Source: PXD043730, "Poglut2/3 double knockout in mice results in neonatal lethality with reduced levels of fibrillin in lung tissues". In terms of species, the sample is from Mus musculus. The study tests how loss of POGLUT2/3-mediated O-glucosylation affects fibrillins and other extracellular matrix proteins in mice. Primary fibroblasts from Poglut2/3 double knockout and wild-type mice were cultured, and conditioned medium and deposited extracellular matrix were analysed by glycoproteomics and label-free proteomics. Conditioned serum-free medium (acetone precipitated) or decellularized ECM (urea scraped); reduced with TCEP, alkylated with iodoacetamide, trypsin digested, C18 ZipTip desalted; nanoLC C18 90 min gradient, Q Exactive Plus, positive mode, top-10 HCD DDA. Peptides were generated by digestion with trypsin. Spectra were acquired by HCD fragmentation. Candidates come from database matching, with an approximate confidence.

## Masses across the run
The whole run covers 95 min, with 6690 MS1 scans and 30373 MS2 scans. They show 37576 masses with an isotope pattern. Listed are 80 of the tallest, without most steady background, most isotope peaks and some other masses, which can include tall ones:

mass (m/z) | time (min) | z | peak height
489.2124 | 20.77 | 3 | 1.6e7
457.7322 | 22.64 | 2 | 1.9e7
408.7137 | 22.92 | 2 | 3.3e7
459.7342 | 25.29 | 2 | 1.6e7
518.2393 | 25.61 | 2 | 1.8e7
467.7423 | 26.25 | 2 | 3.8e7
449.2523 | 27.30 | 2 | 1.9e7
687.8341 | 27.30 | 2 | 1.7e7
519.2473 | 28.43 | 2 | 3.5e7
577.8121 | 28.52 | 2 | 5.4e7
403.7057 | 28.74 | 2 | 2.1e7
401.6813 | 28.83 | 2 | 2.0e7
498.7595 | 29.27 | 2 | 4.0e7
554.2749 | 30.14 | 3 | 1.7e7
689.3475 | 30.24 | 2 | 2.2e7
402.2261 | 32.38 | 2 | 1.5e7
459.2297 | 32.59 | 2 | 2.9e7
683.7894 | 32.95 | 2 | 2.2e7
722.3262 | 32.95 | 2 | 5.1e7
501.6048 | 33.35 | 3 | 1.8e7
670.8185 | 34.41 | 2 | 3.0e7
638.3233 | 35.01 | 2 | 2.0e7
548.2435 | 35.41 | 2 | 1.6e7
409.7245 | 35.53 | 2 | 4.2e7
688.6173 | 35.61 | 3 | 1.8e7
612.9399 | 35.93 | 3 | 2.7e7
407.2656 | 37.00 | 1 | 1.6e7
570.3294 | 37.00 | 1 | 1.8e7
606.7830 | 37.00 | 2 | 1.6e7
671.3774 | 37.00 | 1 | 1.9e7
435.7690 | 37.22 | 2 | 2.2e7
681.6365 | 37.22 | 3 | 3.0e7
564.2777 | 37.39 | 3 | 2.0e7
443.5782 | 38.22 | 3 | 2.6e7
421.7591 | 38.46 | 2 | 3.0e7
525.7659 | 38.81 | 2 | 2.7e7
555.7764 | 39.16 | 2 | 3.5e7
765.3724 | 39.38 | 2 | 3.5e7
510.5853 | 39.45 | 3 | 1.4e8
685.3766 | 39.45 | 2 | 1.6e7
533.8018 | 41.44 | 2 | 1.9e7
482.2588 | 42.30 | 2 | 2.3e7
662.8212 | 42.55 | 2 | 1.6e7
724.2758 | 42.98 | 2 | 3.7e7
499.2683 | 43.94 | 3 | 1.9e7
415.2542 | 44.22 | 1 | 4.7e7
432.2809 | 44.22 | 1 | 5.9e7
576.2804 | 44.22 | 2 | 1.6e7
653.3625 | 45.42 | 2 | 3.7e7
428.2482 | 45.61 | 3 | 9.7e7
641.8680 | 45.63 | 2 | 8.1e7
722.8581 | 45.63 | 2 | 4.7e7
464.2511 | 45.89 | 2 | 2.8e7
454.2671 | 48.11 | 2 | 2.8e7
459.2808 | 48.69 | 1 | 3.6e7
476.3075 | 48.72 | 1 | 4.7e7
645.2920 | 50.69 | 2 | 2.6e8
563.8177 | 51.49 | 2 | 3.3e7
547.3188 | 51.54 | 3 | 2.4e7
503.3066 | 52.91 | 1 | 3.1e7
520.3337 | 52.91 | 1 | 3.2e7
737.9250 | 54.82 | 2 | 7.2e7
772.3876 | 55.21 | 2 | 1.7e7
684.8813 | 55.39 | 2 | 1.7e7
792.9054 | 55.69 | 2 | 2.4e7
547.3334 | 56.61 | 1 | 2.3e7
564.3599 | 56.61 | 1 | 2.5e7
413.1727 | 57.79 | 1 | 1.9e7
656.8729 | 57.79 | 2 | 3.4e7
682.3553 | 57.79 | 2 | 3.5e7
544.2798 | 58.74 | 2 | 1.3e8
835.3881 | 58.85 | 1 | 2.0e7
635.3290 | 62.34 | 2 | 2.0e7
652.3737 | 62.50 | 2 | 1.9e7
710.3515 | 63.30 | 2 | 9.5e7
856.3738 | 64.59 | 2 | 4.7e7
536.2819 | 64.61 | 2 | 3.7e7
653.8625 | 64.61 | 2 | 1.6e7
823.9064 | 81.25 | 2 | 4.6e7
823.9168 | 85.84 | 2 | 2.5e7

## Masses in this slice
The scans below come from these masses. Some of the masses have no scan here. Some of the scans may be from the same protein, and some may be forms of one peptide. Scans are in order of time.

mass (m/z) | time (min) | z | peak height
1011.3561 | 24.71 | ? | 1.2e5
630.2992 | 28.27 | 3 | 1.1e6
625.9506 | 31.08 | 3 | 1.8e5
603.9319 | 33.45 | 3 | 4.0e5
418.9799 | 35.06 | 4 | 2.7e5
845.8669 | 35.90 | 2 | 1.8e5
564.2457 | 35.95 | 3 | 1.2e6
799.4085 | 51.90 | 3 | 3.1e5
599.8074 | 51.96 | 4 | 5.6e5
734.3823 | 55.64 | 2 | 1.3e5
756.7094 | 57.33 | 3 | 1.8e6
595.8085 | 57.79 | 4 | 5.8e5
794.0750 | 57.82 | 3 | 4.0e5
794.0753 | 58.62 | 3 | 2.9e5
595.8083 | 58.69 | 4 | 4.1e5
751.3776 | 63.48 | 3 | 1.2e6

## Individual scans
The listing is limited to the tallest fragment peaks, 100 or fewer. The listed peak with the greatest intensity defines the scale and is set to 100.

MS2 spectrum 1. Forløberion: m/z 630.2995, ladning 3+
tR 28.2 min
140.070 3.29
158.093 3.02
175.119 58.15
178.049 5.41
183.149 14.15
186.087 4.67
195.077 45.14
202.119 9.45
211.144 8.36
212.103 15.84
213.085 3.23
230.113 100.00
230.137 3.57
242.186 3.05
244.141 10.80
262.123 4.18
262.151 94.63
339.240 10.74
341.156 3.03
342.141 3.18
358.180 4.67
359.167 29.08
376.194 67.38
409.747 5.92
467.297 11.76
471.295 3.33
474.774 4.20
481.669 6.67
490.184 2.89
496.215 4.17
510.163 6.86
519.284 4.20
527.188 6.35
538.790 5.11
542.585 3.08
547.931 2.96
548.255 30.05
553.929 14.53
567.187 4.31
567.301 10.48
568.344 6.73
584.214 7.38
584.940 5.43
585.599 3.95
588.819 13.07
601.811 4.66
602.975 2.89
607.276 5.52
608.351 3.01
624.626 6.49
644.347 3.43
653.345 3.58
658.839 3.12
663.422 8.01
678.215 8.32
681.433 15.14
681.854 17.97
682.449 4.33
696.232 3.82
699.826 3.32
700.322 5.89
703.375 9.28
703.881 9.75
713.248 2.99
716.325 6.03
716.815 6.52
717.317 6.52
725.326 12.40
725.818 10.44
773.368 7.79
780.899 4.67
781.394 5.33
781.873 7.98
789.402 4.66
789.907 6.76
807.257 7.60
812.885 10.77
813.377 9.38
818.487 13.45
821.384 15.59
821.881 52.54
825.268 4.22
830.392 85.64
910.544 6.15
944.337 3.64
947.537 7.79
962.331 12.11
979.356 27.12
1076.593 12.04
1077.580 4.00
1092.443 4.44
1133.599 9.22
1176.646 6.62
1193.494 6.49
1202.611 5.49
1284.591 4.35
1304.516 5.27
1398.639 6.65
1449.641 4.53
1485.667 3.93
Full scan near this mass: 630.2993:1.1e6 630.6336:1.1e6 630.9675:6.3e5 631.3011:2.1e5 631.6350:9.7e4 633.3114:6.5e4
Best candidate: TQPLKQTIHEEGC[Trioxidation]NSR [90%]
Source protein: Gremlin-1 (Grem1, O70326)
Fragment assignments:
  158.09 y1-17
  175.12 y1
  183.15 int. PL-28
  202.12 a2
  211.14 int. PL
  212.10 b2-18
  213.09 b2-17
  230.11 b2
  242.19 int. LK
  244.14 y2-18
  262.15 y2
  339.24 int. PLK
  358.18 y3-18
  359.17 y3-17
  376.19 y3
  467.30 int. QPLK
  471.30 int. LKQT
  481.67 y8-17(2+)
  490.18 y8(2+)
  510.16 y4-17
  527.19 y4
  553.93 y14(3+)
  567.19 y5-17
  568.34 b5
  584.21 y5
  588.82 b10(2+)
  624.63 p-17(3+)
  644.35 b11-18(2+)
  653.35 b11(2+)
  681.43 int. PLKQTI
  681.85 b12(2+)
  696.23 y6-17
  713.25 y6
  716.33 y12-18(2+)
  716.82 y12-17(2+)
  717.32 y12-17(2+)+i
  725.33 y12(2+)
  781.87 y13(2+)
  821.38 y14-18(2+)
  821.88 y14-17(2+)
  825.27 y7-17
  830.39 y14(2+)
  910.54 b8
  962.33 y8-17
  979.36 y8
  1092.44 y9
  1176.65 b10
  1193.49 y10
  1304.52 y11-17
  1449.64 y12

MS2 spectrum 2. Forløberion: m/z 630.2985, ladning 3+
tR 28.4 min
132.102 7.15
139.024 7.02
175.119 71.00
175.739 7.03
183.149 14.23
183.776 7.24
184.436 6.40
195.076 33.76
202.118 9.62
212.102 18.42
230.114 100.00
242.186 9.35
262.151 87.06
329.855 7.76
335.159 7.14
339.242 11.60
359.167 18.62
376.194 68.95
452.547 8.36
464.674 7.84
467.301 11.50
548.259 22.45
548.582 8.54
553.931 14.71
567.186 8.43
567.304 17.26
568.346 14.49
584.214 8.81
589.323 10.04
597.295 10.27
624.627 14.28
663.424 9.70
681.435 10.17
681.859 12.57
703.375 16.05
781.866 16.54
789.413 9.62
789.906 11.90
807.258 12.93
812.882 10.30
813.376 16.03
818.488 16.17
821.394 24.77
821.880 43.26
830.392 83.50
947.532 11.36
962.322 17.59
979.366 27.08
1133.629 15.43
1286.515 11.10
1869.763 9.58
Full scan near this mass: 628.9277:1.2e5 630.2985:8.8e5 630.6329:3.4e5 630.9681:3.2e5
The same precursor as scan 1 and at about the same time. Shared peaks include scan 1's b12(2+), y1, y2, y3, y5, y13(2+), y14(2+) and y14(3+).
Best candidate: TQPLKQTIHEEGC[Trioxidation]NSR [90%]
Source protein: Gremlin-1 (Grem1, O70326)
Fragment assignments:
  175.12 y1
  202.12 a2
  212.10 b2-18
  230.11 b2
  242.19 int. LK
  262.15 y2
  339.24 int. PLK
  359.17 y3-17
  376.19 y3
  467.30 int. QPLK
  553.93 y14(3+)
  567.19 y5-17
  568.35 b5
  584.21 y5
  624.63 p-17(3+)
  681.86 b12(2+)
  781.87 y13(2+)
  821.39 y14-18(2+)
  821.88 y14-17(2+)
  830.39 y14(2+)
  962.32 y8-17

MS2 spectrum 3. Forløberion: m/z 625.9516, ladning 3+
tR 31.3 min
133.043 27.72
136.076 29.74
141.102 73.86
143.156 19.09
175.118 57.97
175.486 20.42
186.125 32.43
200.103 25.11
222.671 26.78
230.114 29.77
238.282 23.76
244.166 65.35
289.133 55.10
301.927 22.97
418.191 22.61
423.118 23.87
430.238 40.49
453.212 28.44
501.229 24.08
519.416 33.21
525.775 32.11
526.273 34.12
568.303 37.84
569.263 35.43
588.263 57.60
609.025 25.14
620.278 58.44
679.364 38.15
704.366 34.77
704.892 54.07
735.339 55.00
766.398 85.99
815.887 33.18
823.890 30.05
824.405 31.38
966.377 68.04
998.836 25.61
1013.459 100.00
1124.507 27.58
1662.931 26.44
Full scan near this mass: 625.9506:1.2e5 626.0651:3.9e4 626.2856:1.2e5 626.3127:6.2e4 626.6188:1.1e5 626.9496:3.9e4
Best candidate: [Carbamidomethyl]-KEEGSFQSC[Carbamidomethyl]SFC[Carbamidomethyl]KPK [60%] or K[Carbamidomethyl]EEGSFQSC[Carbamidomethyl]SFC[Carbamidomethyl]KPK [30%]
Source protein: Gremlin-1 (Grem1, O70326)
Fragment assignments, taking the likeliest candidate:
  133.04 immonium C(cam)
  186.13 b1
  244.17 y2
  501.23 b4
  588.26 b5
  620.28 p-17(3+)
  679.36 y5
  735.34 b6
  766.40 y6
  1013.46 y8
  1124.51 y9-17

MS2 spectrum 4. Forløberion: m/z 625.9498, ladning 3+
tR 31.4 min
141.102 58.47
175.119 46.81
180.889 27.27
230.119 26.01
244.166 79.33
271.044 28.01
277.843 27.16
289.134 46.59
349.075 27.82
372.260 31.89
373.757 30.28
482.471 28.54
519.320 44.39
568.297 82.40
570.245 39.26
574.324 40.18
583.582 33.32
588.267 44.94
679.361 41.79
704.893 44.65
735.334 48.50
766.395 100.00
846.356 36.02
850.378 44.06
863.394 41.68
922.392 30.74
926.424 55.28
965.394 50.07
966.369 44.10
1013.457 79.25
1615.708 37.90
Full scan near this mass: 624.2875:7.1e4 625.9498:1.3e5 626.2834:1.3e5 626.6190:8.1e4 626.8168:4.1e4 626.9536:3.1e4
Best candidate: [Carbamidomethyl]-KEEGSFQSC[Carbamidomethyl]SFC[Carbamidomethyl]KPK [65%] or K[Carbamidomethyl]EEGSFQSC[Carbamidomethyl]SFC[Carbamidomethyl]KPK [10%]
Source protein: Gremlin-1 (Grem1, O70326), if the peptide is right
Fragment assignments, taking the likeliest candidate:
  244.17 y2
  289.13 int. C[Carbamidomethyl]K
  372.26 y3
  588.27 b5
  679.36 y5
  735.33 b6
  766.40 y6
  846.36 b7-17
  863.39 b7
  926.42 y7
  1013.46 y8

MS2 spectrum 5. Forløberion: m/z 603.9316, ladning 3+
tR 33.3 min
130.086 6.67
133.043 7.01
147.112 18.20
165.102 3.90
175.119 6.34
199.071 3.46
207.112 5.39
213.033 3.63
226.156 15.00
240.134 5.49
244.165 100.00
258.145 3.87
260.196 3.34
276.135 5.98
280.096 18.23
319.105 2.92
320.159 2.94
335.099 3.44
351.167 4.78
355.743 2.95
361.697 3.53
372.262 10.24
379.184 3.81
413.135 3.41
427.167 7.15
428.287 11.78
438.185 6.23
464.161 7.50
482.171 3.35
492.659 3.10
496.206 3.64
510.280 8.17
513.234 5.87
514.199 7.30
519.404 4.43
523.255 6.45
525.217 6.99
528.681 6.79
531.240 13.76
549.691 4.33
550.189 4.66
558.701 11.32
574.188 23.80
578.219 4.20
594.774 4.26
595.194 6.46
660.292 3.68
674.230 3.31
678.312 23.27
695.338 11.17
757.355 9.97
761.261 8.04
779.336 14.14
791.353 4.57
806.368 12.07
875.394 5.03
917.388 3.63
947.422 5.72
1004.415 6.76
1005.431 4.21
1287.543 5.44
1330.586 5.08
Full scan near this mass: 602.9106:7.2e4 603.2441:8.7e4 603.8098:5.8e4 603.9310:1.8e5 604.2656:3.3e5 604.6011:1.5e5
Best candidate: KEEGSFQSC[Carbamidomethyl]SFC[Trioxidation]KPK [90%]
Source protein: Gremlin-1 (Grem1, O70326)
Fragment assignments:
  130.09 y1-17
  133.04 immonium C(cam)
  147.11 y1
  226.16 y2-18
  240.13 b2-18
  244.17 y2
  258.15 b2
  276.14 int. FQ
  280.10 int. C[Trioxidation]K
  335.10 int. SC[Carbamidomethyl]S
  372.26 y3
  379.18 y6(2+)
  427.17 int. FC[Trioxidation]K
  482.17 int. SC[Carbamidomethyl]SF
  513.23 b5-18
  514.20 int. SFC[Trioxidation]K
  523.26 y4
  531.24 b5
  660.29 b6-18
  678.31 b6
  757.36 y6
  806.37 b7
  875.39 b8-18
  917.39 y7
  1004.42 y8
  1287.54 b11

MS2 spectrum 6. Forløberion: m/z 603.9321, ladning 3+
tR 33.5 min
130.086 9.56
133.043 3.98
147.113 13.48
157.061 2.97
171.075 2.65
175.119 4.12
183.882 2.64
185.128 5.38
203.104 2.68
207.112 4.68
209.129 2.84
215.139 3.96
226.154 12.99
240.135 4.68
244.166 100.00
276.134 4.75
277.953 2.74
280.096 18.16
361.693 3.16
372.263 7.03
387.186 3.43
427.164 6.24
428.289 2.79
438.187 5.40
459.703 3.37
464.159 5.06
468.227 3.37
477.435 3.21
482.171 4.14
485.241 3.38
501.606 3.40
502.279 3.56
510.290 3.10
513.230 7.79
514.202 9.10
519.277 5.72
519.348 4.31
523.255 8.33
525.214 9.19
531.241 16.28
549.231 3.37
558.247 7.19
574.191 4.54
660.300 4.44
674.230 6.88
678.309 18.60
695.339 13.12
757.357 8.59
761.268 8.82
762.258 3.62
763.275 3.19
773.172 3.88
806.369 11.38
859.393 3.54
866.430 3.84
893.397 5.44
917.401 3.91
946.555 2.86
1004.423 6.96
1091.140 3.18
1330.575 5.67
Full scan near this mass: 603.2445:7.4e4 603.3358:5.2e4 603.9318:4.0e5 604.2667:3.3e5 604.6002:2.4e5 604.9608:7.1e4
Same precursor as scan 5 and at about the same time. The peaks in common include scan 5's b6, b7, y1, y2, y3, y4, y6 and y8.
Best candidate: KEEGSFQSC[Carbamidomethyl]SFC[Trioxidation]KPK [85%]
Source protein: Gremlin-1 (Grem1, O70326)
Fragment assignments:
  130.09 y1-17
  133.04 immonium C(cam)
  147.11 y1
  226.15 y2-18
  240.14 b2-18
  244.17 y2
  276.13 int. FQ
  280.10 int. C[Trioxidation]K
  372.26 y3
  387.19 b3
  427.16 int. FC[Trioxidation]K
  482.17 int. SC[Carbamidomethyl]SF
  513.23 b5-18
  523.26 y4
  531.24 b5
  660.30 b6-18
  678.31 b6
  757.36 y6
  806.37 b7
  893.40 b8
  1004.42 y8

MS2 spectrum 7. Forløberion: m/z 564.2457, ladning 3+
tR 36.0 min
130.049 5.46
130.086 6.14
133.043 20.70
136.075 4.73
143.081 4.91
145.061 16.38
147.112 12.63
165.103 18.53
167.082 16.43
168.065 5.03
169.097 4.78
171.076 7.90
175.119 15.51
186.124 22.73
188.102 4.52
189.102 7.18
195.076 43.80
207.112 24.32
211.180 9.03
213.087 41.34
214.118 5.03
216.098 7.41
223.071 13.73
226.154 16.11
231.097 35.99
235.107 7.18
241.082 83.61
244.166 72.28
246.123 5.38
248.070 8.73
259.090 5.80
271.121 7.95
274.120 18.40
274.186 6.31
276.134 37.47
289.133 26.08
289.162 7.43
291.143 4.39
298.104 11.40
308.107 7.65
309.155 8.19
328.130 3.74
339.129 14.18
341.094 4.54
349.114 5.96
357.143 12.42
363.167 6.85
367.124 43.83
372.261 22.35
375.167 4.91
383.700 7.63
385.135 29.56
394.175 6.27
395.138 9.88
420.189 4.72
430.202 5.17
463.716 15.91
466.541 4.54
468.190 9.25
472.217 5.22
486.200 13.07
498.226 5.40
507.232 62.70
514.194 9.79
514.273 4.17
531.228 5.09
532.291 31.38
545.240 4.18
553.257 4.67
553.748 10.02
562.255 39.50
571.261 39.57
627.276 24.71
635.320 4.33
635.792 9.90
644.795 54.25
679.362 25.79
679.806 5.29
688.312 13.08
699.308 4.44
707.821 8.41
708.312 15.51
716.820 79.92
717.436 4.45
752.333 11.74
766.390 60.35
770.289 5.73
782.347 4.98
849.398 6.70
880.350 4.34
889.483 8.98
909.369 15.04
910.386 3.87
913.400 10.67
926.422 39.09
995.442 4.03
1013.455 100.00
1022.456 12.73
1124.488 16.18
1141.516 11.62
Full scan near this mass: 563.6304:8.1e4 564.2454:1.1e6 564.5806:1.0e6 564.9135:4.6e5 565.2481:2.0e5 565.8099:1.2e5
Compared with scan 5, this peptide measures about 119.06 Da lighter. The peaks in common include that scan's y1, y2 and y3.
Best candidate: EEGSFQSC[Carbamidomethyl]SFC[Carbamidomethyl]KPK [99%]
Source protein: Gremlin-1 (Grem1, O70326)
Fragment assignments:
  130.09 y1-17
  133.04 immonium C(cam)
  145.06 int. GS
  147.11 y1
  188.10 int. QS-28
  207.11 int. SF-28
  216.10 int. QS
  226.15 y2-18
  231.10 a2
  235.11 int. SF
  241.08 b2-18
  244.17 y2
  248.07 int. SC[Carbamidomethyl]
  259.09 b2
  276.13 int. FQ
  289.13 int. C[Carbamidomethyl]K
  298.10 b3-18
  308.11 int. FC[Carbamidomethyl]
  363.17 int. SFQ
  372.26 y3
  383.70 y6(2+)
  385.14 b4-18
  395.14 int. C[Carbamidomethyl]SF
  420.19 int. GSFQ
  463.72 y7(2+)
  498.23 y8-18(2+)
  507.23 y8(2+)
  532.29 y4
  562.26 y9-18(2+)
  571.26 y9(2+)
  635.79 y10-18(2+)
  644.80 y10(2+)
  679.36 y5
  688.31 y11(2+)
  707.82 y12-18(2+)
  708.31 y12-17(2+)
  716.82 y12(2+)
  766.39 y6
  926.42 y7
  995.44 y8-18
  1013.46 y8
  1124.49 y9-17
  1141.52 y9

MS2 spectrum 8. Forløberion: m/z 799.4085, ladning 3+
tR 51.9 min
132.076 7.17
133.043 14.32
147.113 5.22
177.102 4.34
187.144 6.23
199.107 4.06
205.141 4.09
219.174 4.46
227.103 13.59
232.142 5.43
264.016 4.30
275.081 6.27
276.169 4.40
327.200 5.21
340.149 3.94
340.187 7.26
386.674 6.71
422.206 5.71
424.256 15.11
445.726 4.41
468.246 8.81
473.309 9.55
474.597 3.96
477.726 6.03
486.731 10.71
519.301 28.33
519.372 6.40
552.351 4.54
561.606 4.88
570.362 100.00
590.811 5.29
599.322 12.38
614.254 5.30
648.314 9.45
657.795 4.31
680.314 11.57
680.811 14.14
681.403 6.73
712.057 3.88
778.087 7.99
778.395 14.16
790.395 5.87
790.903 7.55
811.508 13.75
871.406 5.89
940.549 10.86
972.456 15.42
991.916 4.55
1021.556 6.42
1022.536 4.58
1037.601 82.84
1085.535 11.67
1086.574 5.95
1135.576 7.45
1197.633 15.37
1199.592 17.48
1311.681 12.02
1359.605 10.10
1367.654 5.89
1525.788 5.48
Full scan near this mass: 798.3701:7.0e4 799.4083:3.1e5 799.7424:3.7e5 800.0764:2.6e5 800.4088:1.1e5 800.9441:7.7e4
Best candidate: KFTTM[Oxidation]M[Oxidation]VTLNC[Carbamidomethyl]PELQPPTKK [99%]
Source protein: Gremlin-1 (Grem1, O70326)
Fragment assignments:
  133.04 immonium C(cam)
  147.11 y1
  199.11 int. PT
  227.10 int. PE
  275.08 int. NC[Carbamidomethyl]
  276.17 b2
  340.19 int. PEL
  386.67 b6(2+)
  424.26 int. PPTK
  468.25 int. PELQ
  473.31 y4
  477.73 b8-18(2+)
  486.73 b8(2+)
  519.30 y9(2+)
  552.35 y5-18
  570.36 y5
  590.81 y10-17(2+)
  599.32 y10(2+)
  680.31 b11(2+)
  680.81 b11(2+)+i
  681.40 y6-17
  811.51 y7
  871.41 b7
  940.55 y8
  972.46 b8
  1037.60 y9
  1085.54 b9
  1197.63 y10
  1199.59 b10
  1311.68 y11
  1359.61 b11
  1525.79 y13

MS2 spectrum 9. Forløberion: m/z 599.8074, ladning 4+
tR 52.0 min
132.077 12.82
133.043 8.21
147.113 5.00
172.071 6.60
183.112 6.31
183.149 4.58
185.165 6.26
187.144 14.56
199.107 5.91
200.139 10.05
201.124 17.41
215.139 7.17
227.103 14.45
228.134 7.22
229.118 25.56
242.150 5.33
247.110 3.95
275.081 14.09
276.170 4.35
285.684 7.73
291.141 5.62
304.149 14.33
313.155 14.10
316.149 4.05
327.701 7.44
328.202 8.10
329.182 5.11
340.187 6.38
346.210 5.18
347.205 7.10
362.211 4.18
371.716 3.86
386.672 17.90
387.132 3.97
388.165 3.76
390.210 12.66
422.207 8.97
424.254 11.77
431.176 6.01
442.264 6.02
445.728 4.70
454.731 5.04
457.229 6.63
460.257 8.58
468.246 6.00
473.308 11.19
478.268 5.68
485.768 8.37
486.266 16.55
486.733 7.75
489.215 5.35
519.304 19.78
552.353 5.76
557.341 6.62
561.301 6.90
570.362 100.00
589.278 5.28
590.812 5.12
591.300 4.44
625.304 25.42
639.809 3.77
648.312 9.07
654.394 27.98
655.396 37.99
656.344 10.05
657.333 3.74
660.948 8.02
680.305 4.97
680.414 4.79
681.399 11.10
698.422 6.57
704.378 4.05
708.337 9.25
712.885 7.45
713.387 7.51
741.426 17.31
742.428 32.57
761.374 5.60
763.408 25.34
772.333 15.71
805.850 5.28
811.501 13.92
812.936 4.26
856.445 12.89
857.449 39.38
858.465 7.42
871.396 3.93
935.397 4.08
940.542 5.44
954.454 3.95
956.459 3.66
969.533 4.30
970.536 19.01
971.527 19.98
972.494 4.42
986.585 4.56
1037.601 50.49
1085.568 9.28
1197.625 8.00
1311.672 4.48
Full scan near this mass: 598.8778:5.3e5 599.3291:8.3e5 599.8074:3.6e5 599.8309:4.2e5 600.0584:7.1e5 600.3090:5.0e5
Same neutral mass as scan 8, at another charge and at about the same time. Shared peaks include that scan's y4, y5, y7, y8, y9, y9(2+), y10 and y11.
Best candidate: KFTTM[Oxidation]M[Oxidation]VTLNC[Carbamidomethyl]PELQPPTKK [99%]
Source protein: Gremlin-1 (Grem1, O70326)
Fragment assignments:
  133.04 immonium C(cam)
  147.11 y1
  183.11 int. VT-18
  187.14 int. TL-28
  199.11 int. PT
  200.14 int. LN-28
  201.12 int. VT
  215.14 int. TL
  227.10 int. PE
  228.13 int. LN
  242.15 int. LQ
  247.11 int. M[Oxidation]V
  275.08 int. NC[Carbamidomethyl]
  276.17 b2
  285.68 y5(2+)
  304.15 b5-18(2+)
  313.16 b5(2+)
  329.18 int. TLN
  340.19 int. PEL
  386.67 b6(2+)
  387.13 int. C[Carbamidomethyl]PE
  388.17 int. LNC[Carbamidomethyl]
  424.25 int. PPTK
  460.26 b4-18
  468.25 int. PELQ
  473.31 y4
  478.27 b4
  486.73 b8(2+)
  489.22 int. TLNC[Carbamidomethyl]
  519.30 y9(2+)
  552.35 y5-18
  561.30 b5-64
  570.36 y5
  590.81 y10-17(2+)
  591.30 y15(3+)
  625.30 b5
  656.34 y11(2+)
  680.31 b11(2+)
  680.41 y6-18
  681.40 y6-17
  698.42 y6
  704.38 y12-17(2+)
  708.34 b6-64
  712.89 y12(2+)
  713.39 y12(2+)+i
  763.41 y13(2+)
  772.33 b6
  811.50 y7
  812.94 y14(2+)
  871.40 b7
  940.54 y8
  954.45 b8-18
  1037.60 y9
  1197.63 y10
  1311.67 y11

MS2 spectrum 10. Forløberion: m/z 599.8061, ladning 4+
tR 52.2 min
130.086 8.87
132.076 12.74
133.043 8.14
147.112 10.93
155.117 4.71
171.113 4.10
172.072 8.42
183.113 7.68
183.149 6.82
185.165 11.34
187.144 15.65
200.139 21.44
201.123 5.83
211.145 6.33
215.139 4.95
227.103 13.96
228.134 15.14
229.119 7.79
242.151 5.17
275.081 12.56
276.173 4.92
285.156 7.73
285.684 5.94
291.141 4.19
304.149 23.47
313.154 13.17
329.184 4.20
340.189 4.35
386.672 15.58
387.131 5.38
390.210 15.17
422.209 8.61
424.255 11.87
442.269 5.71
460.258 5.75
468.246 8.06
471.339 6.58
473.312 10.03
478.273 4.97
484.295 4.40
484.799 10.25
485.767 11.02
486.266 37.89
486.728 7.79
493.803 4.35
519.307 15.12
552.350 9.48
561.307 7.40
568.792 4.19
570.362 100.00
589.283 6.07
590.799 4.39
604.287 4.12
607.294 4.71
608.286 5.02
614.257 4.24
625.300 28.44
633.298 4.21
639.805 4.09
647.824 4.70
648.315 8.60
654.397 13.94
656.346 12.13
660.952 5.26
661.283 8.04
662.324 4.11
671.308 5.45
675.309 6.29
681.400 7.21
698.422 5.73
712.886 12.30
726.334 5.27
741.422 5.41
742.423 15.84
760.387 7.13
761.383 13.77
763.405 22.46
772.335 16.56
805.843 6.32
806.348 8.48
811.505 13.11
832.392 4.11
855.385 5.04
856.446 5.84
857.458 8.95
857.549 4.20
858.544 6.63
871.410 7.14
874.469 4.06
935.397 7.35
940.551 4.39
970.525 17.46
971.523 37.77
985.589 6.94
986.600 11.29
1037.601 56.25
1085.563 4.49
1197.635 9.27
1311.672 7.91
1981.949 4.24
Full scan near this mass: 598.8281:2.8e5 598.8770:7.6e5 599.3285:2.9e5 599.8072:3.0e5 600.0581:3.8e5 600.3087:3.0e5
Same precursor as scan 9 and at about the same time. Shared peaks include that scan's y8, y9, y9(2+), y10, y11, y11(2+), y12(2+) and y13(2+).
Best candidate: KFTTM[Oxidation]M[Oxidation]VTLNC[Carbamidomethyl]PELQPPTKK [99%]
Source protein: Gremlin-1 (Grem1, O70326)
Fragment assignments:
  130.09 y1-17
  133.04 immonium C(cam)
  147.11 y1
  183.11 int. VT-18
  187.14 int. TL-28
  200.14 int. LN-28
  201.12 int. VT
  215.14 int. TL
  227.10 int. PE
  228.13 int. LN
  242.15 int. LQ
  275.08 int. NC[Carbamidomethyl]
  276.17 b2
  285.68 y5(2+)
  304.15 b5-18(2+)
  313.15 b5(2+)
  329.18 int. TLN
  340.19 int. PEL
  386.67 b6(2+)
  387.13 int. C[Carbamidomethyl]PE
  424.26 int. PPTK
  460.26 b4-18
  468.25 int. PELQ
  473.31 y4
  478.27 b4
  486.73 b8(2+)
  519.31 y9(2+)
  552.35 y5-18
  561.31 b5-64
  570.36 y5
  590.80 y10-17(2+)
  607.29 b5-18
  608.29 b5-17
  625.30 b5
  647.82 y11-17(2+)
  656.35 y11(2+)
  671.31 b11-18(2+)
  681.40 y6-17
  698.42 y6
  712.89 y12(2+)
  763.41 y13(2+)
  772.34 b6
  811.51 y7
  871.41 b7
  940.55 y8
  1037.60 y9
  1197.64 y10
  1311.67 y11

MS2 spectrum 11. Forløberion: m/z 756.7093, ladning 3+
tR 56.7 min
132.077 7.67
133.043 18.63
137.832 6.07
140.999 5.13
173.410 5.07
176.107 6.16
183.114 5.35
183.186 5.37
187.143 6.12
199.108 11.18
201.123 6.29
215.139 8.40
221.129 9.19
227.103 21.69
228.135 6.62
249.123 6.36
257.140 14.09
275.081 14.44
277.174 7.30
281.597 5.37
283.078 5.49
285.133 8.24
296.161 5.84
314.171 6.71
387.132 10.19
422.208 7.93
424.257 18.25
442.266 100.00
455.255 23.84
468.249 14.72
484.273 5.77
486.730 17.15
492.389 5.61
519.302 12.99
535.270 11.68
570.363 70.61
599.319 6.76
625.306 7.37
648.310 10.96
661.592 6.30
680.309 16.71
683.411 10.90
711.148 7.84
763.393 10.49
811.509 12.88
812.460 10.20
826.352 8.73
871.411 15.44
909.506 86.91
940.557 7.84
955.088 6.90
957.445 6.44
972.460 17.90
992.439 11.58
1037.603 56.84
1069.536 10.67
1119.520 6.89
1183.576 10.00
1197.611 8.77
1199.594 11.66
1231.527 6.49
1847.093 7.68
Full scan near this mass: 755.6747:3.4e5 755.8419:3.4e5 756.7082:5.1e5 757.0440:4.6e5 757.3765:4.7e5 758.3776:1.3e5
Relative to scan 10, the neutral mass is about 128.09 Da lighter. Recurring here: scan 10's b5, b7 and b8(2+). Shifted by that mass, divided by the ion's charge: scan 10's y5 to 442.27 (y4 here), y7 to 683.41 (y6 here), y8 to 812.46 (y7 here), y9 to 909.51 (y8 here), y9(2+) to 455.26 (y8(2+) here).
Best candidate: KFTTM[Oxidation]M[Oxidation]VTLNC[Carbamidomethyl]PELQPPTK [99%]
Source protein: Gremlin-1 (Grem1, O70326)
Fragment assignments:
  133.04 immonium C(cam)
  183.11 int. VT-18
  187.14 int. TL-28
  199.11 int. PT
  201.12 int. VT
  215.14 int. TL
  221.13 int. FT-28
  227.10 int. PE
  228.14 int. LN
  249.12 int. FT
  275.08 int. NC[Carbamidomethyl]
  296.16 int. PPT
  387.13 int. C[Carbamidomethyl]PE
  424.26 y4-18
  442.27 y4
  455.26 y8(2+)
  468.25 int. PELQ
  486.73 b8(2+)
  535.27 y9(2+)
  625.31 b5
  680.31 b11(2+)
  683.41 y6
  812.46 y7
  871.41 b7
  909.51 y8
  972.46 b8
  1069.54 y9
  1183.58 y10
  1199.59 b10

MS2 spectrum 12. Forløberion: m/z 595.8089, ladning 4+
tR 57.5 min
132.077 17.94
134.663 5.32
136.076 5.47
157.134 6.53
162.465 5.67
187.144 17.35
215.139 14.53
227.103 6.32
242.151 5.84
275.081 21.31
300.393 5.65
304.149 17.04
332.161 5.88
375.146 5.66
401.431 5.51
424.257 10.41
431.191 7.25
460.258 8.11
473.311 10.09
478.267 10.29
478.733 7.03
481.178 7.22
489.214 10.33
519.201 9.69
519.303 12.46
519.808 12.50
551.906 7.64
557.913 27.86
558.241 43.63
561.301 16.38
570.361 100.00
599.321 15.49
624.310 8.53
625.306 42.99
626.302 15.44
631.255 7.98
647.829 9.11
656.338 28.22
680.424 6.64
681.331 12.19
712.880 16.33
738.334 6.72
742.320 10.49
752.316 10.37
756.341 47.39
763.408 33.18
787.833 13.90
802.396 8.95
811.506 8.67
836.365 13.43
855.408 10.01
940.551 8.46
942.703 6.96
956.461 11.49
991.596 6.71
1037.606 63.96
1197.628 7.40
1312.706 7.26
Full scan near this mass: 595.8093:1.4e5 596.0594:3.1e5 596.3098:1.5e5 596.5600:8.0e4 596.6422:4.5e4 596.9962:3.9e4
Against scan 10, this peptide measures about 15.99 Da lighter. Recurring here: that scan's y7, y8, y9, y9(2+), y10, y11(2+), y12(2+) and y13(2+). Shifted by that mass, divided by the ion's charge: that scan's b6 to 756.34, b7 to 855.41, b8(2+) to 478.73.
Best candidate: KFTTM[Oxidation]MVTLNC[Carbamidomethyl]PELQPPTKK [90%] or KFTTMM[Oxidation]VTLNC[Carbamidomethyl]PELQPPTKK [10%]
Source protein: Gremlin-1 (Grem1, O70326)
Fragment assignments, taking the likeliest candidate:
  187.14 int. TL-28
  215.14 int. TL
  227.10 int. PE
  242.15 int. LQ
  275.08 int. NC[Carbamidomethyl]
  304.15 b5-18(2+)
  424.26 int. PPTK
  460.26 b4-18
  473.31 y4
  478.27 b4
  478.73 b8(2+)
  481.18 int. TTM[Oxidation]M
  489.21 int. TLNC[Carbamidomethyl]
  519.30 y9(2+)
  519.81 y9(2+)+i
  561.30 b5-64
  570.36 y5
  599.32 y10(2+)
  625.31 b5
  647.83 y11-17(2+)
  656.34 y11(2+)
  712.88 y12(2+)
  738.33 b6-18
  756.34 b6
  763.41 y13(2+)
  811.51 y7
  855.41 b7
  940.55 y8
  956.46 b8
  1037.61 y9
  1197.63 y10

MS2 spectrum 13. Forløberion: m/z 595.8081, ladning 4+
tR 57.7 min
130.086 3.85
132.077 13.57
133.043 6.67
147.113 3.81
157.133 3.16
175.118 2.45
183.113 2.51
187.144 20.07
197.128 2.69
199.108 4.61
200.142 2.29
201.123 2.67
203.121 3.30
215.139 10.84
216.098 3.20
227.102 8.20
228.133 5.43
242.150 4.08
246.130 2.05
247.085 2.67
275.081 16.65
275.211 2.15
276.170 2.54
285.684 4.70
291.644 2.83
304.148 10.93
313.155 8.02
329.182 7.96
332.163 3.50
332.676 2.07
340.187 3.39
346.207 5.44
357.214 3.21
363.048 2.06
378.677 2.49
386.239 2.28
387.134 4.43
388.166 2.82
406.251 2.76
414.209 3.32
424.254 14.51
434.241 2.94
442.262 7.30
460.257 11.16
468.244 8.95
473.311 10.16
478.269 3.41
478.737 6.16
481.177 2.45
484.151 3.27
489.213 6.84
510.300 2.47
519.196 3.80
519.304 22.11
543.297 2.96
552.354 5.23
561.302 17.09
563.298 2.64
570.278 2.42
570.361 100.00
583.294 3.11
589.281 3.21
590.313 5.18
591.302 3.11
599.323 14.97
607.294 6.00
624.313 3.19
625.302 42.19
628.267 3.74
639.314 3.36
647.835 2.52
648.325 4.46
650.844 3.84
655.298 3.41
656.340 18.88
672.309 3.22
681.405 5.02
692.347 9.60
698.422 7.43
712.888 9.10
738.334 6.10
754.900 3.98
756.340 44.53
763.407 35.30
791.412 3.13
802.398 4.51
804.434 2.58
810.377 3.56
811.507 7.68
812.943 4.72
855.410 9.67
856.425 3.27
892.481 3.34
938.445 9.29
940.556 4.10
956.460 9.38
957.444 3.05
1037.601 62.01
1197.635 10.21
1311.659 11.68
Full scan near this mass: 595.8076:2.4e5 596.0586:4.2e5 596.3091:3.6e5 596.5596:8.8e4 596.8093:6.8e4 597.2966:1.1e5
The same precursor as scan 12 and at about the same time. Shared peaks include scan 12's y8, y9, y9(2+), y10, y10(2+), y11(2+), y12(2+) and y13(2+).
Best candidate: KFTTM[Oxidation]MVTLNC[Carbamidomethyl]PELQPPTKK [98%]
Source protein: Gremlin-1 (Grem1, O70326)
Fragment assignments:
  130.09 y1-17
  133.04 immonium C(cam)
  147.11 y1
  183.11 int. VT-18
  187.14 int. TL-28
  197.13 int. TL-18
  199.11 int. PT
  200.14 int. LN-28
  201.12 int. VT
  215.14 int. TL
  227.10 int. PE
  228.13 int. LN
  242.15 int. LQ
  247.09 int. NC[Carbamidomethyl]-28
  275.08 int. NC[Carbamidomethyl]
  275.21 y2
  276.17 b2
  285.68 y5(2+)
  304.15 b5-18(2+)
  313.16 b5(2+)
  329.18 int. TLN
  332.16 int. MVT
  340.19 int. PEL
  378.68 b6(2+)
  387.13 int. C[Carbamidomethyl]PE
  388.17 int. LNC[Carbamidomethyl]
  406.25 y7(2+)
  424.25 int. PPTK
  460.26 b4-18
  468.24 int. PELQ
  473.31 y4
  478.27 b4
  478.74 b8(2+)
  481.18 int. TTM[Oxidation]M
  489.21 int. TLNC[Carbamidomethyl]
  510.30 y9-18(2+)
  519.30 y9(2+)
  552.35 y5-18
  561.30 b5-64
  570.36 y5
  583.29 b10-18(2+)
  590.31 y10-18(2+)
  591.30 p-18(4+)
  599.32 y10(2+)
  607.29 b5-18
  625.30 b5
  647.84 y11-17(2+)
  656.34 y11(2+)
  672.31 b11(2+)
  681.41 y6-17
  692.35 b6-64
  698.42 y6
  712.89 y12(2+)
  738.33 b6-18
  754.90 y13-17(2+)
  756.34 b6
  763.41 y13(2+)
  791.41 b7-64
  804.43 y14-17(2+)
  811.51 y7
  812.94 y14(2+)
  855.41 b7
  938.45 b8-18
  940.56 y8
  956.46 b8
  1037.60 y9
  1197.64 y10
  1311.66 y11

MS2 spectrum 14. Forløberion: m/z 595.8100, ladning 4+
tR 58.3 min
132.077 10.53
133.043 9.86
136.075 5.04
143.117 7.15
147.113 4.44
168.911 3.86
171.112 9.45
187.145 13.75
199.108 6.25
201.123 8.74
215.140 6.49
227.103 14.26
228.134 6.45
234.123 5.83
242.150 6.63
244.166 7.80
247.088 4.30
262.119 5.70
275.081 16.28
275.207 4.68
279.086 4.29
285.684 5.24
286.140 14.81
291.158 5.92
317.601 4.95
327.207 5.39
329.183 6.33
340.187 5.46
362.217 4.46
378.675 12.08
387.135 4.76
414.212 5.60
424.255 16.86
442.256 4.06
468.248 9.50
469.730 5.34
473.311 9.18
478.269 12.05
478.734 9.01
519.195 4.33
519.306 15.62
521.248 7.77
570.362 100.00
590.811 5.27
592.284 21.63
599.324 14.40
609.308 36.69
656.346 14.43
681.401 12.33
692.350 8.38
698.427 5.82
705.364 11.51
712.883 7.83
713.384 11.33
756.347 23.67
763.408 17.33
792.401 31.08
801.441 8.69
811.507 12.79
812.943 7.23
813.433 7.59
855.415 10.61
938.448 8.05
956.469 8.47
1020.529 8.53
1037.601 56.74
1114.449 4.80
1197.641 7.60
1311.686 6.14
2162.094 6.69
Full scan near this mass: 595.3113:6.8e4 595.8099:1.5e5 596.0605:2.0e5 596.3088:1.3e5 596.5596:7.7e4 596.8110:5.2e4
Same precursor as scan 12. A modification may sit on another residue here, which would move the fragments between the two sites. The peaks in common include that scan's y7, y9, y9(2+), y10, y10(2+), y11(2+), y12(2+) and y13(2+).
Best candidate: KFTTMM[Oxidation]VTLNC[Carbamidomethyl]PELQPPTKK [98%]
Source protein: Gremlin-1 (Grem1, O70326)
Fragment assignments:
  133.04 immonium C(cam)
  147.11 y1
  171.11 int. PT-28
  187.15 int. TL-28
  199.11 int. PT
  201.12 int. VT
  215.14 int. TL
  227.10 int. PE
  228.13 int. LN
  242.15 int. LQ
  247.09 int. NC[Carbamidomethyl]-28
  275.08 int. NC[Carbamidomethyl]
  275.21 y2
  279.09 int. MM[Oxidation]
  285.68 y5(2+)
  327.21 int. PTK
  329.18 int. TLN
  340.19 int. PEL
  378.68 b6(2+)
  387.14 int. C[Carbamidomethyl]PE
  424.26 int. PPTK
  468.25 int. PELQ
  469.73 b8-18(2+)
  473.31 y4
  478.27 b4
  478.73 b8(2+)
  519.31 y9(2+)
  570.36 y5
  590.81 y10-17(2+)
  599.32 y10(2+)
  609.31 b5
  656.35 y11(2+)
  681.40 y6-17
  692.35 b6-64
  698.43 y6
  712.88 y12(2+)
  713.38 y12(2+)+i
  756.35 b6
  763.41 y13(2+)
  811.51 y7
  812.94 y14(2+)
  855.42 b7
  938.45 b8-18
  956.47 b8
  1037.60 y9
  1197.64 y10
  1311.69 y11

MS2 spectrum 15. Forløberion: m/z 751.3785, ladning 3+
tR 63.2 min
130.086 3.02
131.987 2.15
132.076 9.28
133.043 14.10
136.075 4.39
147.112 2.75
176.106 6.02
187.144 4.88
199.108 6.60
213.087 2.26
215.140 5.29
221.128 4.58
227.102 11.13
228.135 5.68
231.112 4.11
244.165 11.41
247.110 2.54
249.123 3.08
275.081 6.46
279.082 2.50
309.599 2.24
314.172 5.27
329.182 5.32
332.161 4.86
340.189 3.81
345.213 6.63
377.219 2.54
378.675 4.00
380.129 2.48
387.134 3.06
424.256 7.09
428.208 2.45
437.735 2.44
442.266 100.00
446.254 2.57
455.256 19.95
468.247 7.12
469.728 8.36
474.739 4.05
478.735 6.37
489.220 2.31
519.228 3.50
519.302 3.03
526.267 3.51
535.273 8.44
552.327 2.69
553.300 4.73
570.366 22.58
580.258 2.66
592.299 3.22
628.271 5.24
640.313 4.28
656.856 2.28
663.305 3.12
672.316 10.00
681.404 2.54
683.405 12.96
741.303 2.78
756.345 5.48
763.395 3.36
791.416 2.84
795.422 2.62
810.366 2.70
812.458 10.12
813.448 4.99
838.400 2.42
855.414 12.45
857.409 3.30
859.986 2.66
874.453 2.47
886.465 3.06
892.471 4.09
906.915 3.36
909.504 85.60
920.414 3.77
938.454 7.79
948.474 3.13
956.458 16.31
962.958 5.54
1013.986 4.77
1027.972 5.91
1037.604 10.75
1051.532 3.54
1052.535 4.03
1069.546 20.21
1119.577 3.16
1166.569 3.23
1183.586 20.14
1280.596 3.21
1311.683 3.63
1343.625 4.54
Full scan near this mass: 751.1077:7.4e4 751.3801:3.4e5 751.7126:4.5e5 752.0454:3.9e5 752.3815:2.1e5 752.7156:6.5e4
Compared with scan 11, the neutral mass is about 15.99 Da lighter. The peaks in common include scan 11's y4, y6, y7, y8 and y8(2+). Shifted by that mass, divided by the ion's charge: scan 11's b7 to 855.41, b8 to 956.46, b8(2+) to 478.74, b10 to 1183.59, b11(2+) to 672.32.
Best candidate: KFTTM[Oxidation]MVTLNC[Carbamidomethyl]PELQPPTK [65%] or KFTTMM[Oxidation]VTLNC[Carbamidomethyl]PELQPPTK [30%]
Source protein: Gremlin-1 (Grem1, O70326)
Fragment assignments, taking the likeliest candidate:
  130.09 y1-17
  133.04 immonium C(cam)
  147.11 y1
  187.14 int. TL-28
  199.11 int. PT
  215.14 int. TL
  221.13 int. FT-28
  227.10 int. PE
  228.14 int. LN
  231.11 int. FT-18
  249.12 int. FT
  275.08 int. NC[Carbamidomethyl]
  279.08 int. M[Oxidation]M
  329.18 int. TLN
  332.16 int. MVT
  340.19 int. PEL
  345.21 y3
  377.22 b3
  378.68 b6(2+)
  380.13 int. TM[Oxidation]M
  387.13 int. C[Carbamidomethyl]PE
  424.26 y4-18
  428.21 b7(2+)
  442.27 y4
  446.25 y8-18(2+)
  455.26 y8(2+)
  468.25 int. PELQ
  469.73 b8-18(2+)
  478.74 b8(2+)
  526.27 b9-18(2+)
  535.27 b9(2+)
  553.30 y5-17
  592.30 b10(2+)
  640.31 y11-17(2+)
  663.31 b11-18(2+)
  672.32 b11(2+)
  683.41 y6
  756.35 b6
  791.42 b7-64
  795.42 y7-17
  812.46 y7
  838.40 b7-17
  855.41 b7
  892.47 y8-17
  909.50 y8
  938.45 y16(2+)
  956.46 b8
  1051.53 b9-18
  1052.54 b9-17
  1069.55 b9
  1166.57 b10-17
  1183.59 b10
  1343.63 b11

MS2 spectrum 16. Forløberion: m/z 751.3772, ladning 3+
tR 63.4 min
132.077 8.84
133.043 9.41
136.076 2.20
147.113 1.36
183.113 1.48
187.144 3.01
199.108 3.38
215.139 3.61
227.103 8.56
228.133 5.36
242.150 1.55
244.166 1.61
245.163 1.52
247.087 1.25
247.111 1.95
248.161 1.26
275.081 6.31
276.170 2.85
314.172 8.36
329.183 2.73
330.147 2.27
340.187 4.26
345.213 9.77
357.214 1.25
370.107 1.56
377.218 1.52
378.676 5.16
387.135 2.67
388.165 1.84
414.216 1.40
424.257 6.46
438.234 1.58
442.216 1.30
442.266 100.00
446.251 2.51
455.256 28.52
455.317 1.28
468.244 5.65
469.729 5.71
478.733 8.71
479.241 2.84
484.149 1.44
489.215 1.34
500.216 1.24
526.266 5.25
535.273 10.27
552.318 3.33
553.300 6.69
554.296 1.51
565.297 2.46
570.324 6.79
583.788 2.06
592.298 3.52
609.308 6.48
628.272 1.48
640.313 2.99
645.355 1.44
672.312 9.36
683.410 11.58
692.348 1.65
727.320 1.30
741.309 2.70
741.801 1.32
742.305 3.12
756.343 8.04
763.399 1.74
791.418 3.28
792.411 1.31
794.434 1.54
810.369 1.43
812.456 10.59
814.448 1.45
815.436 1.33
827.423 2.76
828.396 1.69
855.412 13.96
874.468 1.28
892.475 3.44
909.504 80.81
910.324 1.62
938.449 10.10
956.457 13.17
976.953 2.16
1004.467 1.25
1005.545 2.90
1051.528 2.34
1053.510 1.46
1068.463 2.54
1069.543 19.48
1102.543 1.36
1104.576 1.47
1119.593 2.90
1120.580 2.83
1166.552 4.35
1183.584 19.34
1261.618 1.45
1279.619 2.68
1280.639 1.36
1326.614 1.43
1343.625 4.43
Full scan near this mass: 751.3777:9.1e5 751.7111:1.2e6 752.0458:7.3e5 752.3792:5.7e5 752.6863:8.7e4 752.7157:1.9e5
Compared with scan 11, this peptide measures about 16.00 Da lighter. The peaks in common include scan 11's y4, y6, y7, y8 and y8(2+). Moved by the same mass, divided by the ion's charge: that scan's b5 to 609.31, b7 to 855.41, b8 to 956.46, b8(2+) to 478.73, b10 to 1183.58.
Best candidate: KFTTMM[Oxidation]VTLNC[Carbamidomethyl]PELQPPTK [90%] or KFTTM[Oxidation]MVTLNC[Carbamidomethyl]PELQPPTK [5%]
Source protein: Gremlin-1 (Grem1, O70326)
Fragment assignments, taking the likeliest candidate:
  133.04 immonium C(cam)
  147.11 y1
  187.14 int. TL-28
  199.11 int. PT
  215.14 int. TL
  227.10 int. PE
  228.13 int. LN
  242.15 int. LQ
  247.09 int. NC[Carbamidomethyl]-28
  247.11 int. M[Oxidation]V
  248.16 y2
  275.08 int. NC[Carbamidomethyl]
  276.17 b2
  329.18 int. TLN
  340.19 int. PEL
  345.21 y3
  377.22 b3
  378.68 b6(2+)
  387.14 int. C[Carbamidomethyl]PE
  388.17 int. LNC[Carbamidomethyl]
  424.26 y4-18
  442.27 y4
  446.25 y8-18(2+)
  455.26 y8(2+)
  468.24 int. PELQ
  469.73 b8-18(2+)
  478.73 b8(2+)
  489.22 int. TLNC[Carbamidomethyl]
  500.22 int. C[Carbamidomethyl]PEL
  526.27 b9-18(2+)
  535.27 b9(2+)
  552.32 y5-18
  553.30 y5-17
  565.30 int. PELQP
  570.32 y5
  583.79 b10-17(2+)
  592.30 b10(2+)
  609.31 b5
  672.31 b11(2+)
  683.41 y6
  692.35 b6-64
  756.34 b6
  791.42 b7-64
  794.43 y7-18
  812.46 y7
  855.41 b7
  892.48 y8-17
  909.50 y8
  938.45 y16(2+)
  956.46 b8
  1005.55 b9-64
  1051.53 b9-18
  1053.51 b18(2+)
  1069.54 b9
  1119.59 b10-64
  1166.55 b10-17
  1183.58 b10
  1279.62 b11-64
  1343.63 b11

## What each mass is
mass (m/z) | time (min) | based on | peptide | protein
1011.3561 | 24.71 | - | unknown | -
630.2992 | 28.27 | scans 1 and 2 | TQPLKQTIHEEGC[Trioxidation]NSR | Grem1
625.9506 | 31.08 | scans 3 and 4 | [Carbamidomethyl]-KEEGSFQSC[Carbamidomethyl]SFC[Carbamidomethyl]KPK (uncertain) | Grem1, if the peptide is right
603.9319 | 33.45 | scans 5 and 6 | KEEGSFQSC[Carbamidomethyl]SFC[Trioxidation]KPK | Grem1
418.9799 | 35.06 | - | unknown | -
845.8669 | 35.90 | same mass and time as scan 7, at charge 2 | EEGSFQSC[Carbamidomethyl]SFC[Carbamidomethyl]KPK | Grem1
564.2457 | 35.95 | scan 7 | EEGSFQSC[Carbamidomethyl]SFC[Carbamidomethyl]KPK | Grem1
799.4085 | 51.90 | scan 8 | KFTTM[Oxidation]M[Oxidation]VTLNC[Carbamidomethyl]PELQPPTKK | Grem1
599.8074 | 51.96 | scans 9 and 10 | KFTTM[Oxidation]M[Oxidation]VTLNC[Carbamidomethyl]PELQPPTKK | Grem1
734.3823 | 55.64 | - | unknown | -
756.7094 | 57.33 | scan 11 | KFTTM[Oxidation]M[Oxidation]VTLNC[Carbamidomethyl]PELQPPTK | Grem1
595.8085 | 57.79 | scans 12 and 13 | KFTTM[Oxidation]MVTLNC[Carbamidomethyl]PELQPPTKK | Grem1
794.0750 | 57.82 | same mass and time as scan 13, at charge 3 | KFTTM[Oxidation]MVTLNC[Carbamidomethyl]PELQPPTKK | Grem1
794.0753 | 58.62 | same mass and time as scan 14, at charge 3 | KFTTMM[Oxidation]VTLNC[Carbamidomethyl]PELQPPTKK | Grem1
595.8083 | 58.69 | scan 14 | KFTTMM[Oxidation]VTLNC[Carbamidomethyl]PELQPPTKK | Grem1
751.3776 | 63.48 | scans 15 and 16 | KFTTMM[Oxidation]VTLNC[Carbamidomethyl]PELQPPTK (site uncertain) | Grem1

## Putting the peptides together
- Scans 1, 2, 3, 5, 6, 7, 8, 9, 10, 11, 12, 13, 14, 15 and 16: 5 peptides of Gremlin-1 (Grem1, O70326). These scans cover residues 96-111 and 133-167 of its 184 residues. Scan 4 may belong here too.